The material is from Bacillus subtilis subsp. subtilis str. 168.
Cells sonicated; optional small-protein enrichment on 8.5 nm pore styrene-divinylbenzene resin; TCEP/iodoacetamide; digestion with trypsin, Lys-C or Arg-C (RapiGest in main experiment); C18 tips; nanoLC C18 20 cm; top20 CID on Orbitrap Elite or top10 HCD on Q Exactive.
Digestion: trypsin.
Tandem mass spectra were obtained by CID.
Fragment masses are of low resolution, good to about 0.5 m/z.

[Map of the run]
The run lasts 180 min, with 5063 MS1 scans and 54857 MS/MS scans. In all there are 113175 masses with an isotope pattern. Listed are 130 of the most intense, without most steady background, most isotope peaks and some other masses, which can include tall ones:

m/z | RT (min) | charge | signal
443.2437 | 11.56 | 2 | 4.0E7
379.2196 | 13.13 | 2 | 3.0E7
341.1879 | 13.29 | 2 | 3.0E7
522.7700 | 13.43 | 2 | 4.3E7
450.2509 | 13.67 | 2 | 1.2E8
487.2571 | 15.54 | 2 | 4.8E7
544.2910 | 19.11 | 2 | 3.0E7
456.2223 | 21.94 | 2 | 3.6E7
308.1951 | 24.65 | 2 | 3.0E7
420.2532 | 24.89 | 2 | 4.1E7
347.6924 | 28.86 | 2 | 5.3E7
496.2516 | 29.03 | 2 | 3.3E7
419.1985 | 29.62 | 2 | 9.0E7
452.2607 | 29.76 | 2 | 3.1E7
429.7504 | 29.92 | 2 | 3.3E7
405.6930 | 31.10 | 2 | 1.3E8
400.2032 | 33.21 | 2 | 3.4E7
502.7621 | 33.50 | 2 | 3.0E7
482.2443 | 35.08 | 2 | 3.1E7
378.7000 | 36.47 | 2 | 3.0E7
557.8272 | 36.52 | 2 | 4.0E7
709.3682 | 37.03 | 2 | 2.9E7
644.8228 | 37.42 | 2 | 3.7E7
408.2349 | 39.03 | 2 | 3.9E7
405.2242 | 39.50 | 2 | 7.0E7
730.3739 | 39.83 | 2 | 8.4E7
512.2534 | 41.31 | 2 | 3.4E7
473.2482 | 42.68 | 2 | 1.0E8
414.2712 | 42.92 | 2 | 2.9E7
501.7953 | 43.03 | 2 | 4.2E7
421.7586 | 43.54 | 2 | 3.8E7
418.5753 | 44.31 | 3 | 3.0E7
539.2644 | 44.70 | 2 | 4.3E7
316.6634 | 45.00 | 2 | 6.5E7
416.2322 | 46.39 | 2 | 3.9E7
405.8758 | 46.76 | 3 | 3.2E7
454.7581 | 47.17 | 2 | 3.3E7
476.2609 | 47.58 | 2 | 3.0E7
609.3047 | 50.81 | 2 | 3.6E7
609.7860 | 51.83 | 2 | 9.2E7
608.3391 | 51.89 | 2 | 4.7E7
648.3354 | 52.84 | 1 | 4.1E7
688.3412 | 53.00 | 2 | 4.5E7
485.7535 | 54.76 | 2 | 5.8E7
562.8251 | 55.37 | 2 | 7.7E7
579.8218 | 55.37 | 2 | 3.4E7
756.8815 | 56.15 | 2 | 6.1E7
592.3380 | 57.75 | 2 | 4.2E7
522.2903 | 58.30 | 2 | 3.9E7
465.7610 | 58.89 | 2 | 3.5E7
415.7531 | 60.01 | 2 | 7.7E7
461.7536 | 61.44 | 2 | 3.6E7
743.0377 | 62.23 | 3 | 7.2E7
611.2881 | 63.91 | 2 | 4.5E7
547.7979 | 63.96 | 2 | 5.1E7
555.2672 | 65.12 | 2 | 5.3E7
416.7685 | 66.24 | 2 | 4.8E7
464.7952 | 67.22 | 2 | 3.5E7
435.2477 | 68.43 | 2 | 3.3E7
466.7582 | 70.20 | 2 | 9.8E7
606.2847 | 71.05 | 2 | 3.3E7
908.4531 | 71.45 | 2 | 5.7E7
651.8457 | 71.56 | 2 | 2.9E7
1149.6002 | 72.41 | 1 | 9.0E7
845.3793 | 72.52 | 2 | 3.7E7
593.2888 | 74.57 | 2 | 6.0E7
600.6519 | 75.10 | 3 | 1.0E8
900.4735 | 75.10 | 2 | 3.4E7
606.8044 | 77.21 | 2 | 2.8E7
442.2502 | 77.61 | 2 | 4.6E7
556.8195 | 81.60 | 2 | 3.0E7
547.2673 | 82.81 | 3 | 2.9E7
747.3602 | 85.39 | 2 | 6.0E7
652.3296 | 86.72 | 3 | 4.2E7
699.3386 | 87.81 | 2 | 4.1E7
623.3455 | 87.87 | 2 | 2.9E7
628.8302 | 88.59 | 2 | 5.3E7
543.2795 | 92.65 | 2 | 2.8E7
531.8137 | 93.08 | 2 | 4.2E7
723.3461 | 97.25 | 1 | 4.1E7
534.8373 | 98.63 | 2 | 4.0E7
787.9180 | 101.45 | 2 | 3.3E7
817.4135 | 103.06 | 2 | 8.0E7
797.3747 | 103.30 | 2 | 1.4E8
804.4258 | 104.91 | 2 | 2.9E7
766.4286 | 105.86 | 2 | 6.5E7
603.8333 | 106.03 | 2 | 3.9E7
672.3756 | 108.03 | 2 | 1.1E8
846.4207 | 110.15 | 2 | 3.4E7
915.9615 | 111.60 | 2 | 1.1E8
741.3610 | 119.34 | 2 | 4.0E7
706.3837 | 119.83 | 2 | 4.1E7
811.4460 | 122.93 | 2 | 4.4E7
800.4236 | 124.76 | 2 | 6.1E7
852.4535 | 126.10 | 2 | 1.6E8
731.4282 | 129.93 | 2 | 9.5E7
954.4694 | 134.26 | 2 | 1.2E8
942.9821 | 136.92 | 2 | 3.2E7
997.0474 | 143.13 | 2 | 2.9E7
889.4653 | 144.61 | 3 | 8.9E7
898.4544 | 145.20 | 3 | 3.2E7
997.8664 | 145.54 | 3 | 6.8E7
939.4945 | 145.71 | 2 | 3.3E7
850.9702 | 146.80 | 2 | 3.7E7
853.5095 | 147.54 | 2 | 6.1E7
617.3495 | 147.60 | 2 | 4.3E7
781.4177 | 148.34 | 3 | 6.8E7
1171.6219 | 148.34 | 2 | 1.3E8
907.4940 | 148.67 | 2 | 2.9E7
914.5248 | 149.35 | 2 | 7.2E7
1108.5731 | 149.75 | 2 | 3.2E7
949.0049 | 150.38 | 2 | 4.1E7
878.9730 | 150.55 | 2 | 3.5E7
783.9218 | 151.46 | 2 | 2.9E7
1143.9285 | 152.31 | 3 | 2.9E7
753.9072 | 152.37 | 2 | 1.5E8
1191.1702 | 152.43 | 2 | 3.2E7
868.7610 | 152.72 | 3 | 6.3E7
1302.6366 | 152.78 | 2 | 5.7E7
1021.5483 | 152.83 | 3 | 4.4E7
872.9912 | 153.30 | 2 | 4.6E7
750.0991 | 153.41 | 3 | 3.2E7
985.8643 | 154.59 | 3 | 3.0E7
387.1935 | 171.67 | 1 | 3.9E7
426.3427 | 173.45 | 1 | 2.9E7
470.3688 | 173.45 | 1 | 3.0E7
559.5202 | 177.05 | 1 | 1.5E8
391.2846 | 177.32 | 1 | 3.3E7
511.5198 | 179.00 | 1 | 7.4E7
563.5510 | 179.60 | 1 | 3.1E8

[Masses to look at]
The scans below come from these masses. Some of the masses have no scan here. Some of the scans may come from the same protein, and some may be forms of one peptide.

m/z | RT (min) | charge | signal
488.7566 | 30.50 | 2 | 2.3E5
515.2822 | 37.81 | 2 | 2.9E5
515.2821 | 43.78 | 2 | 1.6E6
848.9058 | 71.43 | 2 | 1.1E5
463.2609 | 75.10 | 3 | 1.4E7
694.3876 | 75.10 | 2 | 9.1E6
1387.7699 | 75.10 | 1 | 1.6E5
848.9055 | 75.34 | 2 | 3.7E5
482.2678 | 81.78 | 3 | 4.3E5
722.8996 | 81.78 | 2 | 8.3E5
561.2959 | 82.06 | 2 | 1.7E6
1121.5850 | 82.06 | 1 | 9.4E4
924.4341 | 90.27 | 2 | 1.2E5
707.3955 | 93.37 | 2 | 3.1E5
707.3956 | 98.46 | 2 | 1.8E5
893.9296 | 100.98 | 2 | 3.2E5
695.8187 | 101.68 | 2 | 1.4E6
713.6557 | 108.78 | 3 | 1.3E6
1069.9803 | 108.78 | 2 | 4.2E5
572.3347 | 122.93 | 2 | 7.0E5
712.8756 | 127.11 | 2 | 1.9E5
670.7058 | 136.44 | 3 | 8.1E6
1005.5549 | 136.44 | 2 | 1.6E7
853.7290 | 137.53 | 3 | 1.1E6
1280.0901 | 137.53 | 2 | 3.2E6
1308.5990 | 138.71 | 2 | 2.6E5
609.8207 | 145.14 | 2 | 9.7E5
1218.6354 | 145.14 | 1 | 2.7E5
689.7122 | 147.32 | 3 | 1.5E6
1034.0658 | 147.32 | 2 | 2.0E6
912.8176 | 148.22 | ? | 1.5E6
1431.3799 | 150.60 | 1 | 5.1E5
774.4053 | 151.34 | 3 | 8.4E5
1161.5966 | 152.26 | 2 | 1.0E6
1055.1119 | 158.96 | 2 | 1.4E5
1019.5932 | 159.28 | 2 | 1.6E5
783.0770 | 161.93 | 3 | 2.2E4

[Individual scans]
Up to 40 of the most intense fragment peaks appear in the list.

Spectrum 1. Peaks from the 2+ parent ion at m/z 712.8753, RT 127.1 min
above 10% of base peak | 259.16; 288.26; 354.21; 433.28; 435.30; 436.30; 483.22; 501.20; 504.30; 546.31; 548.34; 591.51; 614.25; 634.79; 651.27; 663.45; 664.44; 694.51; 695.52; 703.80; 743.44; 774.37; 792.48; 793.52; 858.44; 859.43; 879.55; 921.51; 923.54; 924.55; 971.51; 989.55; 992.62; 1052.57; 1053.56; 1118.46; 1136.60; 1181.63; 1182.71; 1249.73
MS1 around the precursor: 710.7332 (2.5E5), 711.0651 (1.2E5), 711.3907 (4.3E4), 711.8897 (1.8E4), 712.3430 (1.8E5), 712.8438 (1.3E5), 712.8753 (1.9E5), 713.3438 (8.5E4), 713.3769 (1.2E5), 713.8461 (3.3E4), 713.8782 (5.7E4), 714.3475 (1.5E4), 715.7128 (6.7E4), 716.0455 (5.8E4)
Putative IDs:
#1 GVFEIDLFAQGTK 0.99
From: Phosphoglycerate kinase (pgk, P40924)
Interpreted peaks:
m/z 879.55: y8
m/z 992.62: y9
m/z 651.27: y6
m/z 703.80: prec-H2O^2
m/z 634.79: y11^2
m/z 288.26: y3-NH3
m/z 774.37: b7
m/z 504.30: y5
m/z 921.51: b8
m/z 433.28: b4 or y4
m/z 546.31: b5

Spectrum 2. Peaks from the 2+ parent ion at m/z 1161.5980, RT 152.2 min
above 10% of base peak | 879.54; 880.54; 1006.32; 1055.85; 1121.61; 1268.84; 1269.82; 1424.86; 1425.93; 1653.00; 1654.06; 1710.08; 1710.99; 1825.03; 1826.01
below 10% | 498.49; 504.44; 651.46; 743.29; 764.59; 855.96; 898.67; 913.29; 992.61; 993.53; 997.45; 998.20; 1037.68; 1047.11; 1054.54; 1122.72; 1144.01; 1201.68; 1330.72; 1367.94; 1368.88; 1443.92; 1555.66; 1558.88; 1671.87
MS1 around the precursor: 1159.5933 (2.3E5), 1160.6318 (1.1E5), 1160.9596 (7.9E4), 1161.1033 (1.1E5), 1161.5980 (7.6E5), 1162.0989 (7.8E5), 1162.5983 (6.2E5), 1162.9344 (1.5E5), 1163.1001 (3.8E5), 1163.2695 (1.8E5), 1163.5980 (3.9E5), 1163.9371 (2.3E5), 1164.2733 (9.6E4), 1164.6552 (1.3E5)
Against scan 1, this peptide measures about 897.45 Da heavier. Recurring here: scan 1's y5, y6, y8 and y9. Shifted by that mass: that scan's b5 to 1443.92 (b13 here), b7 to 1671.87 (b15 here).
Putative IDs:
#1 LVVWN[Deamidated]GPMGVFEIDLFAQGTK 0.75
From: Phosphoglycerate kinase (pgk, P40924), if the peptide is right
Interpreted peaks:
m/z 1006.32: y18^2
m/z 1268.84: y11
m/z 1825.03: y17
m/z 879.54: y8
m/z 1653.00: y15
m/z 1055.85: y19^2
m/z 1424.86: y13
m/z 1269.82: y11+i
m/z 1654.06: y15+i
m/z 1826.01: y17+i
m/z 1710.08: y16
m/z 1710.99: y16+i
m/z 1121.61: y10
m/z 1425.93: y13+i
m/z 651.46: y6
m/z 1443.92: b13
m/z 992.61: y9
m/z 1367.94: y12
m/z 764.59: y7
m/z 913.29: y17^2
m/z 1122.72: y10+i
m/z 1054.54: b10
m/z 504.44: y5
m/z 1201.68: b11
m/z 898.67: b8
m/z 498.49: b4
m/z 1558.88: b14
m/z 1330.72: b12
m/z 1037.68: b10-NH3
m/z 1671.87: b15
m/z 1368.88: y12+i
m/z 993.53: y9+i

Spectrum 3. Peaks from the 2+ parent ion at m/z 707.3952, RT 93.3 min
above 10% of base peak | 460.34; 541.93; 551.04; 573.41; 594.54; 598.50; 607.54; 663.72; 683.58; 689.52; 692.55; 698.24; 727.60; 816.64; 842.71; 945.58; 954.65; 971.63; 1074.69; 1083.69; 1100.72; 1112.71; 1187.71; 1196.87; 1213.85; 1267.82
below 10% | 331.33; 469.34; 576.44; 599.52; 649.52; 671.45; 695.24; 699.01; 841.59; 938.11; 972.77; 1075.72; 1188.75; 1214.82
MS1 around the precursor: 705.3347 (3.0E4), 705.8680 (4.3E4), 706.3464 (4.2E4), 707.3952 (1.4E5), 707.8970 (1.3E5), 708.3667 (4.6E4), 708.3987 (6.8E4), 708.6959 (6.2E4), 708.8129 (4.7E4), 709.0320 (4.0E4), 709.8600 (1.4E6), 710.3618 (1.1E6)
Putative IDs: not identified

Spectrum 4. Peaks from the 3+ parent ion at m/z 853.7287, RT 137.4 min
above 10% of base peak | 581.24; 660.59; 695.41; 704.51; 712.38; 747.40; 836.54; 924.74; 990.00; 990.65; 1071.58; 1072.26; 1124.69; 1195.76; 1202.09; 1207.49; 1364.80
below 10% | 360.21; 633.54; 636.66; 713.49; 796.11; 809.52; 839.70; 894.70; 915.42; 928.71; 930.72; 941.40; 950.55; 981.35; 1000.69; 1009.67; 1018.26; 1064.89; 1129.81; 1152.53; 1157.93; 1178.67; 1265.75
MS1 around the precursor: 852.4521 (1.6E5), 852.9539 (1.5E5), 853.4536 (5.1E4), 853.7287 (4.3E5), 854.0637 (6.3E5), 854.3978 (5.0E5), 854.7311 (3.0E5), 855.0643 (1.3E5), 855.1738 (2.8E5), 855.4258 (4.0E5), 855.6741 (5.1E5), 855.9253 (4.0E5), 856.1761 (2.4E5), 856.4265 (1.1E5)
Putative IDs:
#1 GVNFYMPEDVLVADDFSNDANVK 0.99
From: Phosphoglycerate kinase (pgk, P40924)
Interpreted peaks:
m/z 924.74: y17^2
m/z 1207.49: b22^2
m/z 712.38: b6
m/z 747.40: y7
m/z 990.00: y18^2
m/z 660.59: y6
m/z 1195.76: y11
m/z 1364.80: b12
m/z 695.41: b6-NH3 or y13-H2O^2
m/z 1124.69: y10
m/z 1071.58: y19^2
m/z 581.24: b5
m/z 1202.09: y21^2
m/z 704.51: y13^2
m/z 1157.93: b21^2
m/z 713.49: b6+i
m/z 981.35: y18-H2O^2
m/z 809.52: b7
m/z 950.55: b17^2
m/z 1178.67: y11-NH3
m/z 1152.53: b10
m/z 1009.67: y9
m/z 894.70: y8
m/z 1265.75: b11
m/z 360.21: y3
m/z 633.54: b11^2

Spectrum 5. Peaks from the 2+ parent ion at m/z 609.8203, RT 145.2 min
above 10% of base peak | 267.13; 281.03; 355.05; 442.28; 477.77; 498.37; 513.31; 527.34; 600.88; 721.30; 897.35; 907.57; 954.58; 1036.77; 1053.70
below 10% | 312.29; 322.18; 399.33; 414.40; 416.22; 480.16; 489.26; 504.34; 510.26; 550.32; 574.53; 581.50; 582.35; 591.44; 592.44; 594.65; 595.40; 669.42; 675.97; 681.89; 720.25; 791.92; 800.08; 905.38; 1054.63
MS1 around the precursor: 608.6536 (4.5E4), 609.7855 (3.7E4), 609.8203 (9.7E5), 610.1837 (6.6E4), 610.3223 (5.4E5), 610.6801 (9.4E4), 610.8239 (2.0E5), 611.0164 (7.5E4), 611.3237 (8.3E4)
Putative IDs:
#1 LVVWNGPMGVF 0.99
From: Phosphoglycerate kinase (pgk, P40924)
Interpreted peaks:
m/z 1053.70: b10
m/z 907.57: y8
m/z 954.58: b9
m/z 721.30: y7
m/z 498.37: b4
m/z 897.35: b8
m/z 600.88: prec-H2O^2
m/z 1036.77: b10-NH3
m/z 312.29: b3
m/z 1054.63: b10+i
m/z 669.42: b6
m/z 322.18: y3
m/z 480.16: b4-H2O
m/z 550.32: y5

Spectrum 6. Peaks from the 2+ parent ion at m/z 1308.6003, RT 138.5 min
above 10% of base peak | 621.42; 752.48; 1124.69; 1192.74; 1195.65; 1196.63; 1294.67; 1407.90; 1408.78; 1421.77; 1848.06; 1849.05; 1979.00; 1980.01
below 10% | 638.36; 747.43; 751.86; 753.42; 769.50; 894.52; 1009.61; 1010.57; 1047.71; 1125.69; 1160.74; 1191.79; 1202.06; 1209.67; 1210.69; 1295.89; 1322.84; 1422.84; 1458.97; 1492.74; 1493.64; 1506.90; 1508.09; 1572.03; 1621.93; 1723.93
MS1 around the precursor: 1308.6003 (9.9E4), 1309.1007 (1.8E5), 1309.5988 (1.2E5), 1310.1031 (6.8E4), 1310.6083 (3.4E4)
Relative to scan 4, the neutral mass is about 57.02 Da heavier. The peaks in common include that scan's y7, y8, y9, y10, y11 and y21^2. Moved by the same mass: scan 4's b5 to 638.36, b6 to 769.50, b10 to 1209.67, b11 to 1322.84, b12 to 1421.77.
Putative IDs:
#1 [Carbamidomethyl]-GVNFYMPEDVLVADDFSNDANVK 0.55
From: Phosphoglycerate kinase (pgk, P40924), if the peptide is right
Interpreted peaks:
m/z 1848.06: y17
m/z 1195.65: y11
m/z 1849.05: y17+i
m/z 1294.67: y12
m/z 1124.69: y10
m/z 1407.90: y13
m/z 1196.63: y11+i
m/z 1979.00: y18
m/z 1408.78: y13+i
m/z 752.48: b6-NH3
m/z 1980.01: y18+i
m/z 621.42: b5-NH3
m/z 1421.77: b12
m/z 1192.74: b10-NH3
m/z 753.42: b6-NH3+i
m/z 1209.67: b10
m/z 1621.93: y15
m/z 1009.61: y9
m/z 769.50: b6
m/z 747.43: y7
m/z 1125.69: y10+i
m/z 1010.57: y9+i
m/z 894.52: y8
m/z 1422.84: b12+i
m/z 1191.79: b10-H2O
m/z 1210.69: b10+i
m/z 1202.06: y21^2
m/z 638.36: b5
m/z 1492.74: b13
m/z 1322.84: b11
m/z 1506.90: y14

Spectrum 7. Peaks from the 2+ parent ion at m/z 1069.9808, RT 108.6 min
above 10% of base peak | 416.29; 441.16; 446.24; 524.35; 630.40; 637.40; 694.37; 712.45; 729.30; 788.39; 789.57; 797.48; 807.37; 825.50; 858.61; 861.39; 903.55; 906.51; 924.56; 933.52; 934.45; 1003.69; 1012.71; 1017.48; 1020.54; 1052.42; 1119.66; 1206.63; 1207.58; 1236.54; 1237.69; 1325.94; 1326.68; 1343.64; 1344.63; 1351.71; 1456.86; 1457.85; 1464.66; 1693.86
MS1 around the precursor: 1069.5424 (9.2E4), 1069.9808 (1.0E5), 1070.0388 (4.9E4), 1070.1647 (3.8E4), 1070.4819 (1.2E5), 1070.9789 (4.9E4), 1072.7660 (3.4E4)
Putative IDs:
#1 DSSETYLHSTDDLNDWIK 0.99
From: Uncharacterized protein YxzC (yxzC, O32286)
Interpreted peaks:
m/z 1206.63: y10
m/z 1343.64: y11
m/z 1344.63: y11+i
m/z 933.52: b8
m/z 1012.71: y17^2
m/z 1207.58: y10+i
m/z 903.55: y7
m/z 1456.86: y12
m/z 1236.54: b11
m/z 1693.86: b15
m/z 788.39: y6
m/z 1326.68: y11-NH3
m/z 1351.71: b12
m/z 1119.66: y9
m/z 1020.54: b9
m/z 1457.85: y12+i
m/z 1003.69: y17-H2O^2
m/z 446.24: y3
m/z 1464.66: b13
m/z 789.57: y6+i
m/z 1237.69: b11+i
m/z 934.45: b8+i
m/z 729.30: y12^2

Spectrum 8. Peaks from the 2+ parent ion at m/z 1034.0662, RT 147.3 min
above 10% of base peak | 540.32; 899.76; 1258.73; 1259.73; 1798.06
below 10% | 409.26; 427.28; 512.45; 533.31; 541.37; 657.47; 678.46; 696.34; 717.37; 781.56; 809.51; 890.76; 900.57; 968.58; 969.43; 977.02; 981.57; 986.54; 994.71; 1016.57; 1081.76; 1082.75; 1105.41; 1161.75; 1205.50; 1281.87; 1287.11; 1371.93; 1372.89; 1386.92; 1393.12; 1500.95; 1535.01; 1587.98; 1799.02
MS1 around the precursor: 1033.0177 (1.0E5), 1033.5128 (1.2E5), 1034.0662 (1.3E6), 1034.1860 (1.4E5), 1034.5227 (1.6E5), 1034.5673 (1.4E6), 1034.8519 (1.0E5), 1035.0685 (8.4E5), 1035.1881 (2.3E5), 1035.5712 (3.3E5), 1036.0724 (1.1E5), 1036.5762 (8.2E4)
Putative IDs:
#1 [Carbamidomethyl]-IVPISEIPSDLEAIDIGTK 0.35
From: Phosphoglycerate kinase (pgk, P40924), if the peptide is right
Interpreted peaks:
m/z 899.76: y17^2
m/z 1258.73: y12
m/z 1259.73: y12+i
m/z 1798.06: y17
m/z 1799.02: y17+i
m/z 1371.93: y13
m/z 809.51: b7
m/z 1372.89: y13+i
m/z 1535.01: b14
m/z 678.46: b6-H2O
m/z 1587.98: y15
m/z 717.37: y7
m/z 696.34: b6
m/z 533.31: y5
m/z 1161.75: y11
m/z 1500.95: y14
m/z 781.56: a7

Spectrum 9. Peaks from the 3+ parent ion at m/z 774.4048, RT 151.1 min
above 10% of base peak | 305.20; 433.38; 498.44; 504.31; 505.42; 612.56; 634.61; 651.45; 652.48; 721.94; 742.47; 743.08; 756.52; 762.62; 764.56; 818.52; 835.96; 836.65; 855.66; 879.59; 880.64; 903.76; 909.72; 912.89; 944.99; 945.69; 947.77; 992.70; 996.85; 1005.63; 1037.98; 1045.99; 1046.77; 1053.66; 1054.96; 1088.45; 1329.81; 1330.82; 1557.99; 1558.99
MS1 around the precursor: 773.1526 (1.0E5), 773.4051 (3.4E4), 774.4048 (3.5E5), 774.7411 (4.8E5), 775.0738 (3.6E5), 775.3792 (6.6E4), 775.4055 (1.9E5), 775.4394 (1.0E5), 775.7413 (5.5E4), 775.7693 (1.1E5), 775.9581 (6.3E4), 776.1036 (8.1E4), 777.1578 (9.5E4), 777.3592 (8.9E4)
Against scan 1, this peptide measures about 896.46 Da heavier. Recurring here: scan 1's y5, y6, y8 and y9.
Putative IDs:
#1 LVVWNGPMGVFEIDLFAQGTK 0.99
From: Phosphoglycerate kinase (pgk, P40924)
Interpreted peaks:
m/z 879.59: y8
m/z 651.45: y6
m/z 909.72: b16^2
m/z 1088.45: b20^2
m/z 1053.66: b10
m/z 764.56: y7
m/z 504.31: y5
m/z 835.96: b15^2
m/z 855.66: y16^2
m/z 1037.98: b19^2
m/z 1054.96: y19^2
m/z 1005.63: y18^2
m/z 1329.81: b12
m/z 880.64: y8+i
m/z 912.89: y17^2
m/z 903.76: y17-H2O^2
m/z 305.20: y3
m/z 992.70: y9
m/z 1557.99: b14
m/z 1330.82: b12+i
m/z 612.56: b5
m/z 433.38: y4
m/z 498.44: b4
m/z 944.99: b17^2
m/z 721.94: b13^2
m/z 1558.99: b14+i

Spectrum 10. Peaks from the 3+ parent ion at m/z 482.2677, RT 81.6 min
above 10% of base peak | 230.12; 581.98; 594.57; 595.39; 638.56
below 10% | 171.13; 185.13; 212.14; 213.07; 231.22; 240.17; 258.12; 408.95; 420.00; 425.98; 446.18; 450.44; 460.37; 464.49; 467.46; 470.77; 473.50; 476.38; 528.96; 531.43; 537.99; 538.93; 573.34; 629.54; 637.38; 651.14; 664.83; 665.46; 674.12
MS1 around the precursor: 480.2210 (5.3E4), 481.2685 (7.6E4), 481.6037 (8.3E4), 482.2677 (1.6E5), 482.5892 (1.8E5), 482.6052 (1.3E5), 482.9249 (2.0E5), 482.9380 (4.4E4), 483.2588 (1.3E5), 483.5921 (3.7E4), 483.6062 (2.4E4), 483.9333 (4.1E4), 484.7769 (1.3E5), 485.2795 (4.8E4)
Putative IDs:
#1 [Carbamidomethyl]-SLLEEDKIELAK 0.85
From: Phosphoglycerate kinase (pgk, P40924)
Interpreted peaks:
m/z 594.57: y10^2
m/z 230.12: a2
m/z 537.99: y9^2
m/z 258.12: b2
m/z 651.14: y11^2
m/z 629.54: b5
m/z 408.95: y7^2
m/z 528.96: y9-H2O^2
m/z 473.50: y8^2
m/z 464.49: y8-H2O^2

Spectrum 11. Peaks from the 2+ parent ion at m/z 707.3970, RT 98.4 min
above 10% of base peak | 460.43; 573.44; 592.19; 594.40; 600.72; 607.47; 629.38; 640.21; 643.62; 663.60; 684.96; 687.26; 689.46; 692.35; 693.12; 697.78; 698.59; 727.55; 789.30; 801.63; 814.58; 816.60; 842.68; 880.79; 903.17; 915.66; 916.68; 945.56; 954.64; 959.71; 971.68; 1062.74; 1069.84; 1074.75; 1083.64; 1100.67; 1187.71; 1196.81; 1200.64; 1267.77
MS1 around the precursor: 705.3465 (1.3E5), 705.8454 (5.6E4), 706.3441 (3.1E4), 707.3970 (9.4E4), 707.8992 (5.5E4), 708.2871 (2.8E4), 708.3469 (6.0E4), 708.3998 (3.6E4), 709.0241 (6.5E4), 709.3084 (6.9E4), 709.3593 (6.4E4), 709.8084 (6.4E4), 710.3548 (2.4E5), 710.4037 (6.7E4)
Putative IDs: not identified

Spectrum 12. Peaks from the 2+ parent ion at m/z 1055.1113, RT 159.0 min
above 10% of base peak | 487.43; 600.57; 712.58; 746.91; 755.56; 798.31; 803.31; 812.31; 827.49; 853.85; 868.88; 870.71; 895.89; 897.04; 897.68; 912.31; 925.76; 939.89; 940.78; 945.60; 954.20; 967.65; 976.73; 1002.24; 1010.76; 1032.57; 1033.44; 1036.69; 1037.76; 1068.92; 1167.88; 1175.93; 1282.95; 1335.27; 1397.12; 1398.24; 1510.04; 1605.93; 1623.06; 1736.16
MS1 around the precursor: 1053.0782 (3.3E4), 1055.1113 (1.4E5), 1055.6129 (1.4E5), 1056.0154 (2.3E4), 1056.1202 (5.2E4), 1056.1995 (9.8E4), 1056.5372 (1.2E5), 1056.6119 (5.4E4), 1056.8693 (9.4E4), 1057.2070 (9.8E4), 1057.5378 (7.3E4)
Putative IDs:
#1 IGVIESLLDKVDNLIIGGGLA 0.99
From: Phosphoglycerate kinase (pgk, P40924)
Interpreted peaks:
m/z 1623.06: b15
m/z 1736.16: b16
m/z 954.20: b19^2
m/z 1510.04: b14
m/z 1167.88: b11
m/z 1282.95: b12
m/z 600.57: y7
m/z 755.56: b14^2
m/z 812.31: b15^2
m/z 1010.76: b20^2
m/z 487.43: y6
m/z 712.58: b7
m/z 925.76: b18^2 or y10-NH3
m/z 940.78: b9
m/z 1068.92: b10
m/z 868.88: b16^2

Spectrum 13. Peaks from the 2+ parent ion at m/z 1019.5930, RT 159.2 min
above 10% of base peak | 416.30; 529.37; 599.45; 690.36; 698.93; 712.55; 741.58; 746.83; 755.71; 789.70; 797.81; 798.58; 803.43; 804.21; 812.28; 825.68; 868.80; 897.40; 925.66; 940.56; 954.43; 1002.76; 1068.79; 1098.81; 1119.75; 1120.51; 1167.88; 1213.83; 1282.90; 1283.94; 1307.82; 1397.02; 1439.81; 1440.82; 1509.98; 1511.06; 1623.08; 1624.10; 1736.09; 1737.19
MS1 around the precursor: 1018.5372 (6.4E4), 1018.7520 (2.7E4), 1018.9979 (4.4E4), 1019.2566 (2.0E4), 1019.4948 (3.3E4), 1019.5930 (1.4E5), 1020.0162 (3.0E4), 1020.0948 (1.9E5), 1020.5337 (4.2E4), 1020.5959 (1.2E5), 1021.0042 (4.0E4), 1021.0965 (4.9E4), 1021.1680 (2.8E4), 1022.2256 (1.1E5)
Against scan 12, this peptide measures about 71.04 Da lighter. The peaks in common include scan 12's b11, b12, b14, b14^2, b15, b15^2, b16 and b16^2. Moved by the same mass: that scan's y6 to 416.30 (y5 here), y7 to 529.37 (y6 here).
Putative IDs:
#1 IGVIESLLDKVDNLIIGGGL 0.99
From: Phosphoglycerate kinase (pgk, P40924)
Interpreted peaks:
m/z 1623.08: b15
m/z 755.71: b14^2
m/z 812.28: b15^2
m/z 1509.98: b14
m/z 1624.10: b15+i
m/z 868.80: b16^2
m/z 1167.88: b11
m/z 416.30: y5
m/z 1511.06: b14+i
m/z 940.56: b9
m/z 599.45: b6
m/z 1397.02: b13
m/z 897.40: b17^2
m/z 529.37: y6
m/z 954.43: b19^2 or y19-H2O^2
m/z 1736.09: b16
m/z 1737.19: b16+i
m/z 698.93: b13^2
m/z 1282.90: b12
m/z 1098.81: y11
m/z 712.55: b7
m/z 1283.94: b12+i
m/z 1213.83: y12
m/z 825.68: b8
m/z 1068.79: b10
m/z 1439.81: y14
m/z 925.66: b18^2 or y18-H2O^2

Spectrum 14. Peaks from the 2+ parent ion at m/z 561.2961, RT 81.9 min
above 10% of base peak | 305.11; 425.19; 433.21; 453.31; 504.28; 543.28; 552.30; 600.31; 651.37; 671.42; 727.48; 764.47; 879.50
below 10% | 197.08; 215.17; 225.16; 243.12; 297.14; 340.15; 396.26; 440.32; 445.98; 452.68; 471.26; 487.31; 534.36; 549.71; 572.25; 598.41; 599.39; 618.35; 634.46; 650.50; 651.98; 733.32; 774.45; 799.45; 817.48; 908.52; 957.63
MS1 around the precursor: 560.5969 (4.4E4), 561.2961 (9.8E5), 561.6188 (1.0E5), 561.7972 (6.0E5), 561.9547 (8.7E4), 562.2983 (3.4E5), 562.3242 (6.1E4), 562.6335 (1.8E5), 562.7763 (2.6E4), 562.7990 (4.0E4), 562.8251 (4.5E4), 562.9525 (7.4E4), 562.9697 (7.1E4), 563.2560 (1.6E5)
Against scan 1, this peptide measures about 303.16 Da lighter. Recurring here: that scan's y5, y6 and y8. Shifted by that mass: scan 1's b5 to 243.12 (b2 here), b7 to 471.26 (b4 here), b8 to 618.35 (b5 here).
Putative IDs:
#1 EIDLFAQGTK 0.99
From: Phosphoglycerate kinase (pgk, P40924)
Interpreted peaks:
m/z 651.37: y6
m/z 504.28: y5
m/z 600.31: b5-H2O
m/z 453.31: b4-H2O
m/z 879.50: y8
m/z 552.30: prec-H2O^2
m/z 433.21: y4
m/z 671.42: b6-H2O
m/z 305.11: y3
m/z 764.47: y7
m/z 440.32: y8^2
m/z 957.63: b9-H2O
m/z 471.26: b4
m/z 340.15: b3-H2O
m/z 225.16: b2-H2O
m/z 487.31: y5-NH3
m/z 817.48: b7
m/z 215.17: a2
m/z 799.45: b7-H2O
m/z 243.12: b2
m/z 618.35: b5

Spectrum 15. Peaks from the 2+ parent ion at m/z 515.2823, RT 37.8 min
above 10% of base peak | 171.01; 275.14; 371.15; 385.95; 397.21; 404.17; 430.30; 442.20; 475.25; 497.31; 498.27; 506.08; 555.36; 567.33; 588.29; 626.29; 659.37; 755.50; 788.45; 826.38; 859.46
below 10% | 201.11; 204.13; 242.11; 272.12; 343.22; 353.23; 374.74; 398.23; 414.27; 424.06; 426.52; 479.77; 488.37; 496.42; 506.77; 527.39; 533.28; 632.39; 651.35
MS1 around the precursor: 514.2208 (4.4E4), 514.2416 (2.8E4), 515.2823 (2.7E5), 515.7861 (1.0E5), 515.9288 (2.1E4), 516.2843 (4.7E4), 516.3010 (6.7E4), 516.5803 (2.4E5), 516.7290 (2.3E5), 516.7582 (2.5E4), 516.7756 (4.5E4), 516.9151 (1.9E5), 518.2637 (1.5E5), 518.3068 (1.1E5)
Putative IDs: none found

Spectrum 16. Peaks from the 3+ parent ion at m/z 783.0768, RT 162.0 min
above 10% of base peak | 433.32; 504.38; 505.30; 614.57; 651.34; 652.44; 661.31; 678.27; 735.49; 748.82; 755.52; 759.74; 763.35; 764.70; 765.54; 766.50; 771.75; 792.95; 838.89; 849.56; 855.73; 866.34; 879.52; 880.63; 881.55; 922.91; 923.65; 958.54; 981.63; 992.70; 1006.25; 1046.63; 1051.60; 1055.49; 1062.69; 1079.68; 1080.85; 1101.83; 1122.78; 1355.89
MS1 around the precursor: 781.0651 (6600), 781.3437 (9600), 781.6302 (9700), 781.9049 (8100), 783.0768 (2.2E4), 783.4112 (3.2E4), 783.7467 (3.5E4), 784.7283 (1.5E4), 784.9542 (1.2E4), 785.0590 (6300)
Relative to scan 9, this peptide measures about 26.02 Da heavier. Recurring here: scan 9's y4, y5, y6, y7, y8, y9 and y16^2. Shifted by that mass, divided by the ion's charge: scan 9's b10 to 1079.68, b12 to 1355.89, b16^2 to 922.91.
Putative IDs:
#1 [Delta:H(2)C(2)]-LVVWNGPMGVFEIDLFAQGTK 0.70
From: Phosphoglycerate kinase (pgk, P40924), if the peptide is right
Interpreted peaks:
m/z 651.34: y6
m/z 922.91: b16^2
m/z 879.52: y8
m/z 1079.68: b10
m/z 764.70: y7
m/z 992.70: y9
m/z 504.38: y5
m/z 1055.49: y19^2
m/z 923.65: b8
m/z 880.63: y8+i
m/z 433.32: y4
m/z 855.73: y16^2
m/z 1355.89: b12
m/z 678.27: b12^2 or b6-NH3
m/z 652.44: y6+i

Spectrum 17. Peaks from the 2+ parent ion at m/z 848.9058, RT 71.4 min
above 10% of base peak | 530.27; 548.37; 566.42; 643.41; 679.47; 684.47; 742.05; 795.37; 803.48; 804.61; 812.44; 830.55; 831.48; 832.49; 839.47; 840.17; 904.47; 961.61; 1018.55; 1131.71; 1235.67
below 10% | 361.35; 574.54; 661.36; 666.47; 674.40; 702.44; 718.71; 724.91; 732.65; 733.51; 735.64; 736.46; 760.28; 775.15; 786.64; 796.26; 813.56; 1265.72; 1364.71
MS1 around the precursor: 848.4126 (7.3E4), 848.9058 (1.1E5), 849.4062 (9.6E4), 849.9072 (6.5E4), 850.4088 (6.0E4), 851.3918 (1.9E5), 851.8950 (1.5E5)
Putative IDs:
#1 DTYSVIGGGDSAAAVE[Carbamidomethyl]K 0.70
#2 DTYSVIGGGDSAAAVEK[Carbamidomethyl] 0.05
The doubt is over which residue is modified.
From: Phosphoglycerate kinase (pgk, P40924), if the peptide is right
Interpreted peaks (first sequence):
m/z 1018.55: y11
m/z 830.55: y8-NH3
m/z 1131.71: y12
m/z 831.48: y8-NH3+i
m/z 961.61: y10
m/z 679.47: b6
m/z 548.37: b5-H2O
m/z 904.47: y9
m/z 566.42: b5
m/z 840.17: prec-H2O^2
m/z 732.65: y7
m/z 1265.72: b14
m/z 574.54: y5
m/z 736.46: b7
m/z 661.36: b6-H2O
m/z 1364.71: b15

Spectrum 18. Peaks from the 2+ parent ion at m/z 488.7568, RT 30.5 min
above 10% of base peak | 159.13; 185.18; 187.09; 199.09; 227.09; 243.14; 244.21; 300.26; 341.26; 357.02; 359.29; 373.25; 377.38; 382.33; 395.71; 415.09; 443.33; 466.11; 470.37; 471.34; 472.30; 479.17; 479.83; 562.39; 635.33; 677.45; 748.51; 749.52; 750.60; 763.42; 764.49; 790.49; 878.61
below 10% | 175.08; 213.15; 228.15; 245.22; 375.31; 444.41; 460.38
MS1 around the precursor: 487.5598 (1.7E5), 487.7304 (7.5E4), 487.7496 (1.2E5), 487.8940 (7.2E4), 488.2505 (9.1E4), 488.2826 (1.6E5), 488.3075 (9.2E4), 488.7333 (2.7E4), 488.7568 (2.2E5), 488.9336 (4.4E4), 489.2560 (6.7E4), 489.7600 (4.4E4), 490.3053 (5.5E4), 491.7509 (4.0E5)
Putative IDs:
#1 SVLN[Deamidated]GQTTR 0.99
From: Uncharacterized protein YxzC (yxzC, O32286)
Interpreted peaks:
m/z 790.49: y7
m/z 479.83: prec-H2O^2
m/z 677.45: y6
m/z 395.71: y7^2
m/z 562.39: y5
m/z 187.09: b2
m/z 359.29: y3-H2O
m/z 159.13: a2
m/z 377.38: y3
m/z 300.26: b3
m/z 175.08: y1

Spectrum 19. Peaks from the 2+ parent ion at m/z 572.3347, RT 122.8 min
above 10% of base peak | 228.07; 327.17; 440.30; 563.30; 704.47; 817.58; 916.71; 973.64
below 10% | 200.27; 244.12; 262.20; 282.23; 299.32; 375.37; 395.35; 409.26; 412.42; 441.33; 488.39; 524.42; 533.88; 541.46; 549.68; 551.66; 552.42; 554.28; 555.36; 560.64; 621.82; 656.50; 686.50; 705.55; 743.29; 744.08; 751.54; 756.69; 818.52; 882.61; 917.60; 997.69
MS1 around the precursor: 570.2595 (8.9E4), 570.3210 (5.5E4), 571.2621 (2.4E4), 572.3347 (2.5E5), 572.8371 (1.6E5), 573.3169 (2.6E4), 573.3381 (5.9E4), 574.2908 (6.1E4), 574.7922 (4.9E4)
Putative IDs:
#1 [Carbamidomethyl]-IGVIESLLDK 0.60
From: Phosphoglycerate kinase (pgk, P40924), if the peptide is right
Interpreted peaks:
m/z 817.58: y7
m/z 916.71: y8
m/z 704.47: y6
m/z 973.64: y9
m/z 228.07: b2
m/z 327.17: b3
m/z 440.30: b4
m/z 563.30: prec-H2O^2
m/z 375.37: y3
m/z 262.20: y2
m/z 751.54: b7-H2O
m/z 882.61: b8
m/z 412.42: a4
m/z 200.27: a2
m/z 917.60: y8+i
m/z 818.52: y7+i
m/z 244.12: y2-H2O
m/z 686.50: y6-H2O
m/z 488.39: y4
m/z 997.69: b9
m/z 299.32: a3
m/z 541.46: a5
m/z 656.50: b6
m/z 705.55: y6+i

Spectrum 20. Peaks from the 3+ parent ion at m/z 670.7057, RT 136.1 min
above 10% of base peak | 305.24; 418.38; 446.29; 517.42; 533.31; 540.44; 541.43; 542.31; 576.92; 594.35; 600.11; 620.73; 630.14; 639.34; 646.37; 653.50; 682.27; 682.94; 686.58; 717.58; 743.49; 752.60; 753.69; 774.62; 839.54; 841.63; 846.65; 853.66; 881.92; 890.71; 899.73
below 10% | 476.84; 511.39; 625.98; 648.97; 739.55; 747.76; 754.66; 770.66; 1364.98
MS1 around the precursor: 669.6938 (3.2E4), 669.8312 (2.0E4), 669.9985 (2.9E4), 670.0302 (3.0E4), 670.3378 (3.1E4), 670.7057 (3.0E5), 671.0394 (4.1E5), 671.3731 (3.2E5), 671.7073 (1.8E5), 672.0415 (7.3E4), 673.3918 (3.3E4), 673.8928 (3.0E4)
Putative IDs:
#1 IVPISEIPSDLEAIDIGTK 0.99
From: Phosphoglycerate kinase (pgk, P40924)
Interpreted peaks:
m/z 899.73: y17^2
m/z 630.14: y12^2
m/z 752.60: b7
m/z 646.37: y6
m/z 717.58: y7
m/z 533.31: y5
m/z 846.65: y8
m/z 890.71: y17-H2O^2
m/z 517.42: b10-H2O^2
m/z 853.66: b16^2
m/z 881.92: b17^2
m/z 682.94: b13^2
m/z 639.34: b6
m/z 753.69: b7+i
m/z 418.38: y4
m/z 305.24: y3
m/z 686.58: y13^2
m/z 739.55: b14^2
m/z 1364.98: b13

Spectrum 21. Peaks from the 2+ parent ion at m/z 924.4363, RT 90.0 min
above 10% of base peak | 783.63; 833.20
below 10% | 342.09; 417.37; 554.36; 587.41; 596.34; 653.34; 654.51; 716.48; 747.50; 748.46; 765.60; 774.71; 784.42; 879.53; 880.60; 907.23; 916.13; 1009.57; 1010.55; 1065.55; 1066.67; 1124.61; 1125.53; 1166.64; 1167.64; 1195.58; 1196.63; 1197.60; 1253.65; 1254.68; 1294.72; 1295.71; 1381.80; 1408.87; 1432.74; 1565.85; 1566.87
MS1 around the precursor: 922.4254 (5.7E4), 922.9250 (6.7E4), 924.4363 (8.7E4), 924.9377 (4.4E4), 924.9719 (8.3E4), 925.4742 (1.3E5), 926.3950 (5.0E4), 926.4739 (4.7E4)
Putative IDs:
#1 PEDVLVADDFSNDANVK 0.90
From: Phosphoglycerate kinase (pgk, P40924)
Interpreted peaks:
m/z 1195.58: y11
m/z 1294.72: y12

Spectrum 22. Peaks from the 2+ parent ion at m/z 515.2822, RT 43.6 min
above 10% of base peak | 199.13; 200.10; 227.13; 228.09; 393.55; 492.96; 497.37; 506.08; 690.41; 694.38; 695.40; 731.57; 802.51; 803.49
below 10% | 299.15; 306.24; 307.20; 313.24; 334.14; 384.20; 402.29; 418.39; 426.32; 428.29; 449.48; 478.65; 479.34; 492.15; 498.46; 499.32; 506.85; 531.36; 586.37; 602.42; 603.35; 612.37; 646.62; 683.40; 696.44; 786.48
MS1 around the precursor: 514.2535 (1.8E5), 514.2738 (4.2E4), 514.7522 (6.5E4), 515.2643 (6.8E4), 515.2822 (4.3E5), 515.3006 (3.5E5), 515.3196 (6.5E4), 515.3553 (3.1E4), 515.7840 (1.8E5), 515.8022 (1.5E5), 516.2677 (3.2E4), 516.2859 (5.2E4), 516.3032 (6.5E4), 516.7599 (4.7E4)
Putative IDs:
#1 [Carbamidomethyl]-AVAEALAEAK 0.65
From: Phosphoglycerate kinase (pgk, P40924), if the peptide is right
Interpreted peaks:
m/z 802.51: y8
m/z 200.10: a2 or y2-H2O
m/z 731.57: y7
m/z 228.09: b2
m/z 418.39: y4
m/z 602.42: y6
m/z 612.37: b6
m/z 499.32: b5
m/z 531.36: y5
m/z 428.29: b4
m/z 299.15: b3
m/z 683.40: b7

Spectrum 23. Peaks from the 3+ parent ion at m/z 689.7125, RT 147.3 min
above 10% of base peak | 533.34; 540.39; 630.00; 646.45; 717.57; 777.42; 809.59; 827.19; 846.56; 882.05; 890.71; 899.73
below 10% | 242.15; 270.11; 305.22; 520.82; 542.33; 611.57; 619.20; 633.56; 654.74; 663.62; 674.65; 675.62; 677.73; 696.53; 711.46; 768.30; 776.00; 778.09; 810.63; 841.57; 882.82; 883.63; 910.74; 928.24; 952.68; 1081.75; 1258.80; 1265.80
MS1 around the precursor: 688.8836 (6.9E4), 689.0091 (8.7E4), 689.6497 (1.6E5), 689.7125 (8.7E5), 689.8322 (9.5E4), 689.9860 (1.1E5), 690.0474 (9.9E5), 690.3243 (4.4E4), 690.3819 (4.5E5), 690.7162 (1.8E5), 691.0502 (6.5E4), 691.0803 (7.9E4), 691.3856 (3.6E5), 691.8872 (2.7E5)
Putative IDs:
#1 [Carbamidomethyl]-IVPISEIPSDLEAIDIGTK 0.30
From: Phosphoglycerate kinase (pgk, P40924), if the peptide is right
Interpreted peaks:
m/z 899.73: y17^2
m/z 630.00: y12^2
m/z 890.71: y17-H2O^2
m/z 809.59: b7
m/z 646.45: y6
m/z 533.34: y5
m/z 846.56: y8
m/z 717.57: y7
m/z 882.05: b16^2
m/z 810.63: b7+i
m/z 611.57: b11^2
m/z 696.53: b6
m/z 768.30: b14^2
m/z 910.74: b17^2
m/z 305.22: y3
m/z 711.46: b13^2
m/z 1258.80: y12

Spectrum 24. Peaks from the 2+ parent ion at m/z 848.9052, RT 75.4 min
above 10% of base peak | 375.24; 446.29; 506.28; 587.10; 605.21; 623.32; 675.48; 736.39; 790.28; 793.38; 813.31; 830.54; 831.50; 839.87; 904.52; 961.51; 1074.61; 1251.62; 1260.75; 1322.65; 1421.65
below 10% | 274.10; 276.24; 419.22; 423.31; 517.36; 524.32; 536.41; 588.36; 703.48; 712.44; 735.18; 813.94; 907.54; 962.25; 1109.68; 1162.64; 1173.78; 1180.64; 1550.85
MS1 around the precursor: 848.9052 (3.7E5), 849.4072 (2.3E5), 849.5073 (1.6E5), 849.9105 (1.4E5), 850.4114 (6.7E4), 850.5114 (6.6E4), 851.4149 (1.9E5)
Putative IDs:
#1 [Carbamidomethyl]-DTYSVIGGGDSAAAVEK 0.75
From: Phosphoglycerate kinase (pgk, P40924), if the peptide is right
Interpreted peaks:
m/z 961.51: y11
m/z 1074.61: y12
m/z 605.21: b5-H2O
m/z 904.52: y10
m/z 1421.65: b15
m/z 736.39: b6
m/z 793.38: b7
m/z 1322.65: b14
m/z 839.87: prec-H2O^2
m/z 790.28: y8
m/z 506.28: b4-H2O
m/z 623.32: b5
m/z 1251.62: b13
m/z 1260.75: y14
m/z 446.29: y4
m/z 675.48: y7
m/z 375.24: y3
m/z 588.36: y6
m/z 517.36: y5
m/z 1173.78: y13
m/z 1162.64: b12-H2O
m/z 1109.68: b11
m/z 907.54: b9
m/z 1550.85: b16
m/z 276.24: y2
m/z 703.48: y15-H2O^2
m/z 419.22: b3-H2O
m/z 712.44: y15^2
m/z 524.32: b4
m/z 1180.64: b12
m/z 274.10: b2

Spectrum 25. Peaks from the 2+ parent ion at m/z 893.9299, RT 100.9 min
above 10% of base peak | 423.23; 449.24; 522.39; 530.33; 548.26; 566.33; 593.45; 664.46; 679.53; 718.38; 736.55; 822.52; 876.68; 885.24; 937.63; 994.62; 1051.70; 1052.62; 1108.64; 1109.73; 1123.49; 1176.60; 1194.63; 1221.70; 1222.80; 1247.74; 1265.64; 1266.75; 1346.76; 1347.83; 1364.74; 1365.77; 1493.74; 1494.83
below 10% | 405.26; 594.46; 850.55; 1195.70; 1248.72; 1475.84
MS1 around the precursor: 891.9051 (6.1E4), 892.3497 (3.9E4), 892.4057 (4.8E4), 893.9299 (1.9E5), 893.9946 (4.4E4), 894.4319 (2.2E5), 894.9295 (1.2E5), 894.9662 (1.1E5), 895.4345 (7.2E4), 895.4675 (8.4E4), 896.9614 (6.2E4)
Putative IDs:
#1 DTYSVIGGGDSAAAVEKF 0.99
From: Phosphoglycerate kinase (pgk, P40924)
Interpreted peaks:
m/z 1108.64: y12
m/z 1221.70: y13
m/z 1364.74: b15
m/z 1051.70: y11
m/z 1109.73: y12+i
m/z 1493.74: b16
m/z 1222.80: y13+i
m/z 1265.64: b14
m/z 593.45: y5
m/z 1365.77: b15+i
m/z 423.23: y3
m/z 679.53: b6
m/z 522.39: y4
m/z 1346.76: b15-H2O
m/z 1194.63: b13
m/z 548.26: b5-H2O
m/z 1494.83: b16+i
m/z 664.46: y6
m/z 1266.75: b14+i
m/z 736.55: b7
m/z 822.52: y8
m/z 885.24: prec-H2O^2
m/z 566.33: b5
m/z 994.62: y10
m/z 1247.74: b14-H2O
m/z 1347.83: b15-H2O+i
m/z 718.38: b7-H2O or y7-NH3
m/z 1176.60: b13-H2O
m/z 449.24: b4-H2O
m/z 1123.49: b12
m/z 937.63: y9
m/z 1475.84: b16-H2O
m/z 1195.70: b13+i
m/z 405.26: y3-H2O
m/z 594.46: y5+i
m/z 1248.72: b14-H2O+i
m/z 850.55: b9

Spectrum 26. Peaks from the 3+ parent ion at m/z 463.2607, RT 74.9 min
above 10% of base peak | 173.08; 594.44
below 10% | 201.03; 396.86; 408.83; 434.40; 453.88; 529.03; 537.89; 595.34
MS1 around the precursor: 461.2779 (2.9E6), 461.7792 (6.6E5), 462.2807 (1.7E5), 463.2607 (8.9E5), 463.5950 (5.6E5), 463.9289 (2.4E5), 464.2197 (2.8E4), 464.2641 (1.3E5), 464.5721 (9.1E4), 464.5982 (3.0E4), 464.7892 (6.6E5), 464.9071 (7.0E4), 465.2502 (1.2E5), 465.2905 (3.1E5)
Putative IDs:
#1 SLLEEDKIELAK 0.90
From: Phosphoglycerate kinase (pgk, P40924)
Interpreted peaks:
m/z 594.44: y10^2
m/z 173.08: a2
m/z 537.89: y9^2

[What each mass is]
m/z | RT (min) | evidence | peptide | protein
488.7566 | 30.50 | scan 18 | SVLN[Deamidated]GQTTR | yxzC
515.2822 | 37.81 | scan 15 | no label | -
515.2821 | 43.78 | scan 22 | [Carbamidomethyl]-AVAEALAEAK (uncertain) | pgk, if the peptide is right
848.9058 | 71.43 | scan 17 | DTYSVIGGGDSAAAVE[Carbamidomethyl]K (uncertain) | pgk, if the peptide is right
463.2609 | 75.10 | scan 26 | SLLEEDKIELAK | pgk
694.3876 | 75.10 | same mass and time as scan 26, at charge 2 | SLLEEDKIELAK | pgk
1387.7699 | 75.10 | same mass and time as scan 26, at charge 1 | SLLEEDKIELAK | pgk
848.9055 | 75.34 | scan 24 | [Carbamidomethyl]-DTYSVIGGGDSAAAVEK (uncertain) | pgk, if the peptide is right
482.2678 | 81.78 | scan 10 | [Carbamidomethyl]-SLLEEDKIELAK | pgk
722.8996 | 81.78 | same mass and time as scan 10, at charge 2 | [Carbamidomethyl]-SLLEEDKIELAK | pgk
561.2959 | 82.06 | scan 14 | EIDLFAQGTK | pgk
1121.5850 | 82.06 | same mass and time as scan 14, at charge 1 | EIDLFAQGTK | pgk
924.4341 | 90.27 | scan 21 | PEDVLVADDFSNDANVK | pgk
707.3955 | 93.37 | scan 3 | no label | -
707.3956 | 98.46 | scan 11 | no label | -
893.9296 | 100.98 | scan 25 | DTYSVIGGGDSAAAVEKF | pgk
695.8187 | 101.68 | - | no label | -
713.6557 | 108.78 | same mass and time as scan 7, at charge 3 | DSSETYLHSTDDLNDWIK | yxzC
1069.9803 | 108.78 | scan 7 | DSSETYLHSTDDLNDWIK | yxzC
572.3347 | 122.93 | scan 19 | [Carbamidomethyl]-IGVIESLLDK (uncertain) | pgk, if the peptide is right
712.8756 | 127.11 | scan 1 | GVFEIDLFAQGTK | pgk
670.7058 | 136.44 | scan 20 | IVPISEIPSDLEAIDIGTK | pgk
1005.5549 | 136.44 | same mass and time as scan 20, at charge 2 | IVPISEIPSDLEAIDIGTK | pgk
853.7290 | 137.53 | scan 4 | GVNFYMPEDVLVADDFSNDANVK | pgk
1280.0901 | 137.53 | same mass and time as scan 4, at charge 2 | GVNFYMPEDVLVADDFSNDANVK | pgk
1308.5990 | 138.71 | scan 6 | [Carbamidomethyl]-GVNFYMPEDVLVADDFSNDANVK (uncertain) | pgk, if the peptide is right
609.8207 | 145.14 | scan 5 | LVVWNGPMGVF | pgk
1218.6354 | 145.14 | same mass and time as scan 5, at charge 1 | LVVWNGPMGVF | pgk
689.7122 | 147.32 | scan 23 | [Carbamidomethyl]-IVPISEIPSDLEAIDIGTK (only a guess) | pgk, if the peptide is right
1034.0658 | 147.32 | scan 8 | [Carbamidomethyl]-IVPISEIPSDLEAIDIGTK (only a guess) | pgk, if the peptide is right
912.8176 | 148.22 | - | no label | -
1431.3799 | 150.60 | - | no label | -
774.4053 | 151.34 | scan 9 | LVVWNGPMGVFEIDLFAQGTK | pgk
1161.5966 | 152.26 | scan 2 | LVVWN[Deamidated]GPMGVFEIDLFAQGTK (uncertain) | pgk, if the peptide is right
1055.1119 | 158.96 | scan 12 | IGVIESLLDKVDNLIIGGGLA | pgk
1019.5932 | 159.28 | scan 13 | IGVIESLLDKVDNLIIGGGL | pgk
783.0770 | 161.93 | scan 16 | [Delta:H(2)C(2)]-LVVWNGPMGVFEIDLFAQGTK (uncertain) | pgk, if the peptide is right

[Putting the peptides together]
- Scans 1, 4, 5, 9, 10, 12, 13, 14, 20, 21, 25 and 26: 11 peptides of Phosphoglycerate kinase (pgk, P40924). These scans cover residues 202-222, 236-247, 257-298, 312-332 and 343-360 of its 394 residues. Scans 2, 6, 8, 16, 17, 19, 22, 23 and 24 may belong here too.
- Scans 7 and 18: 2 peptides of Uncharacterized protein YxzC (yxzC, O32286). These scans cover residues 56-64 and 101-118 of its 122 residues.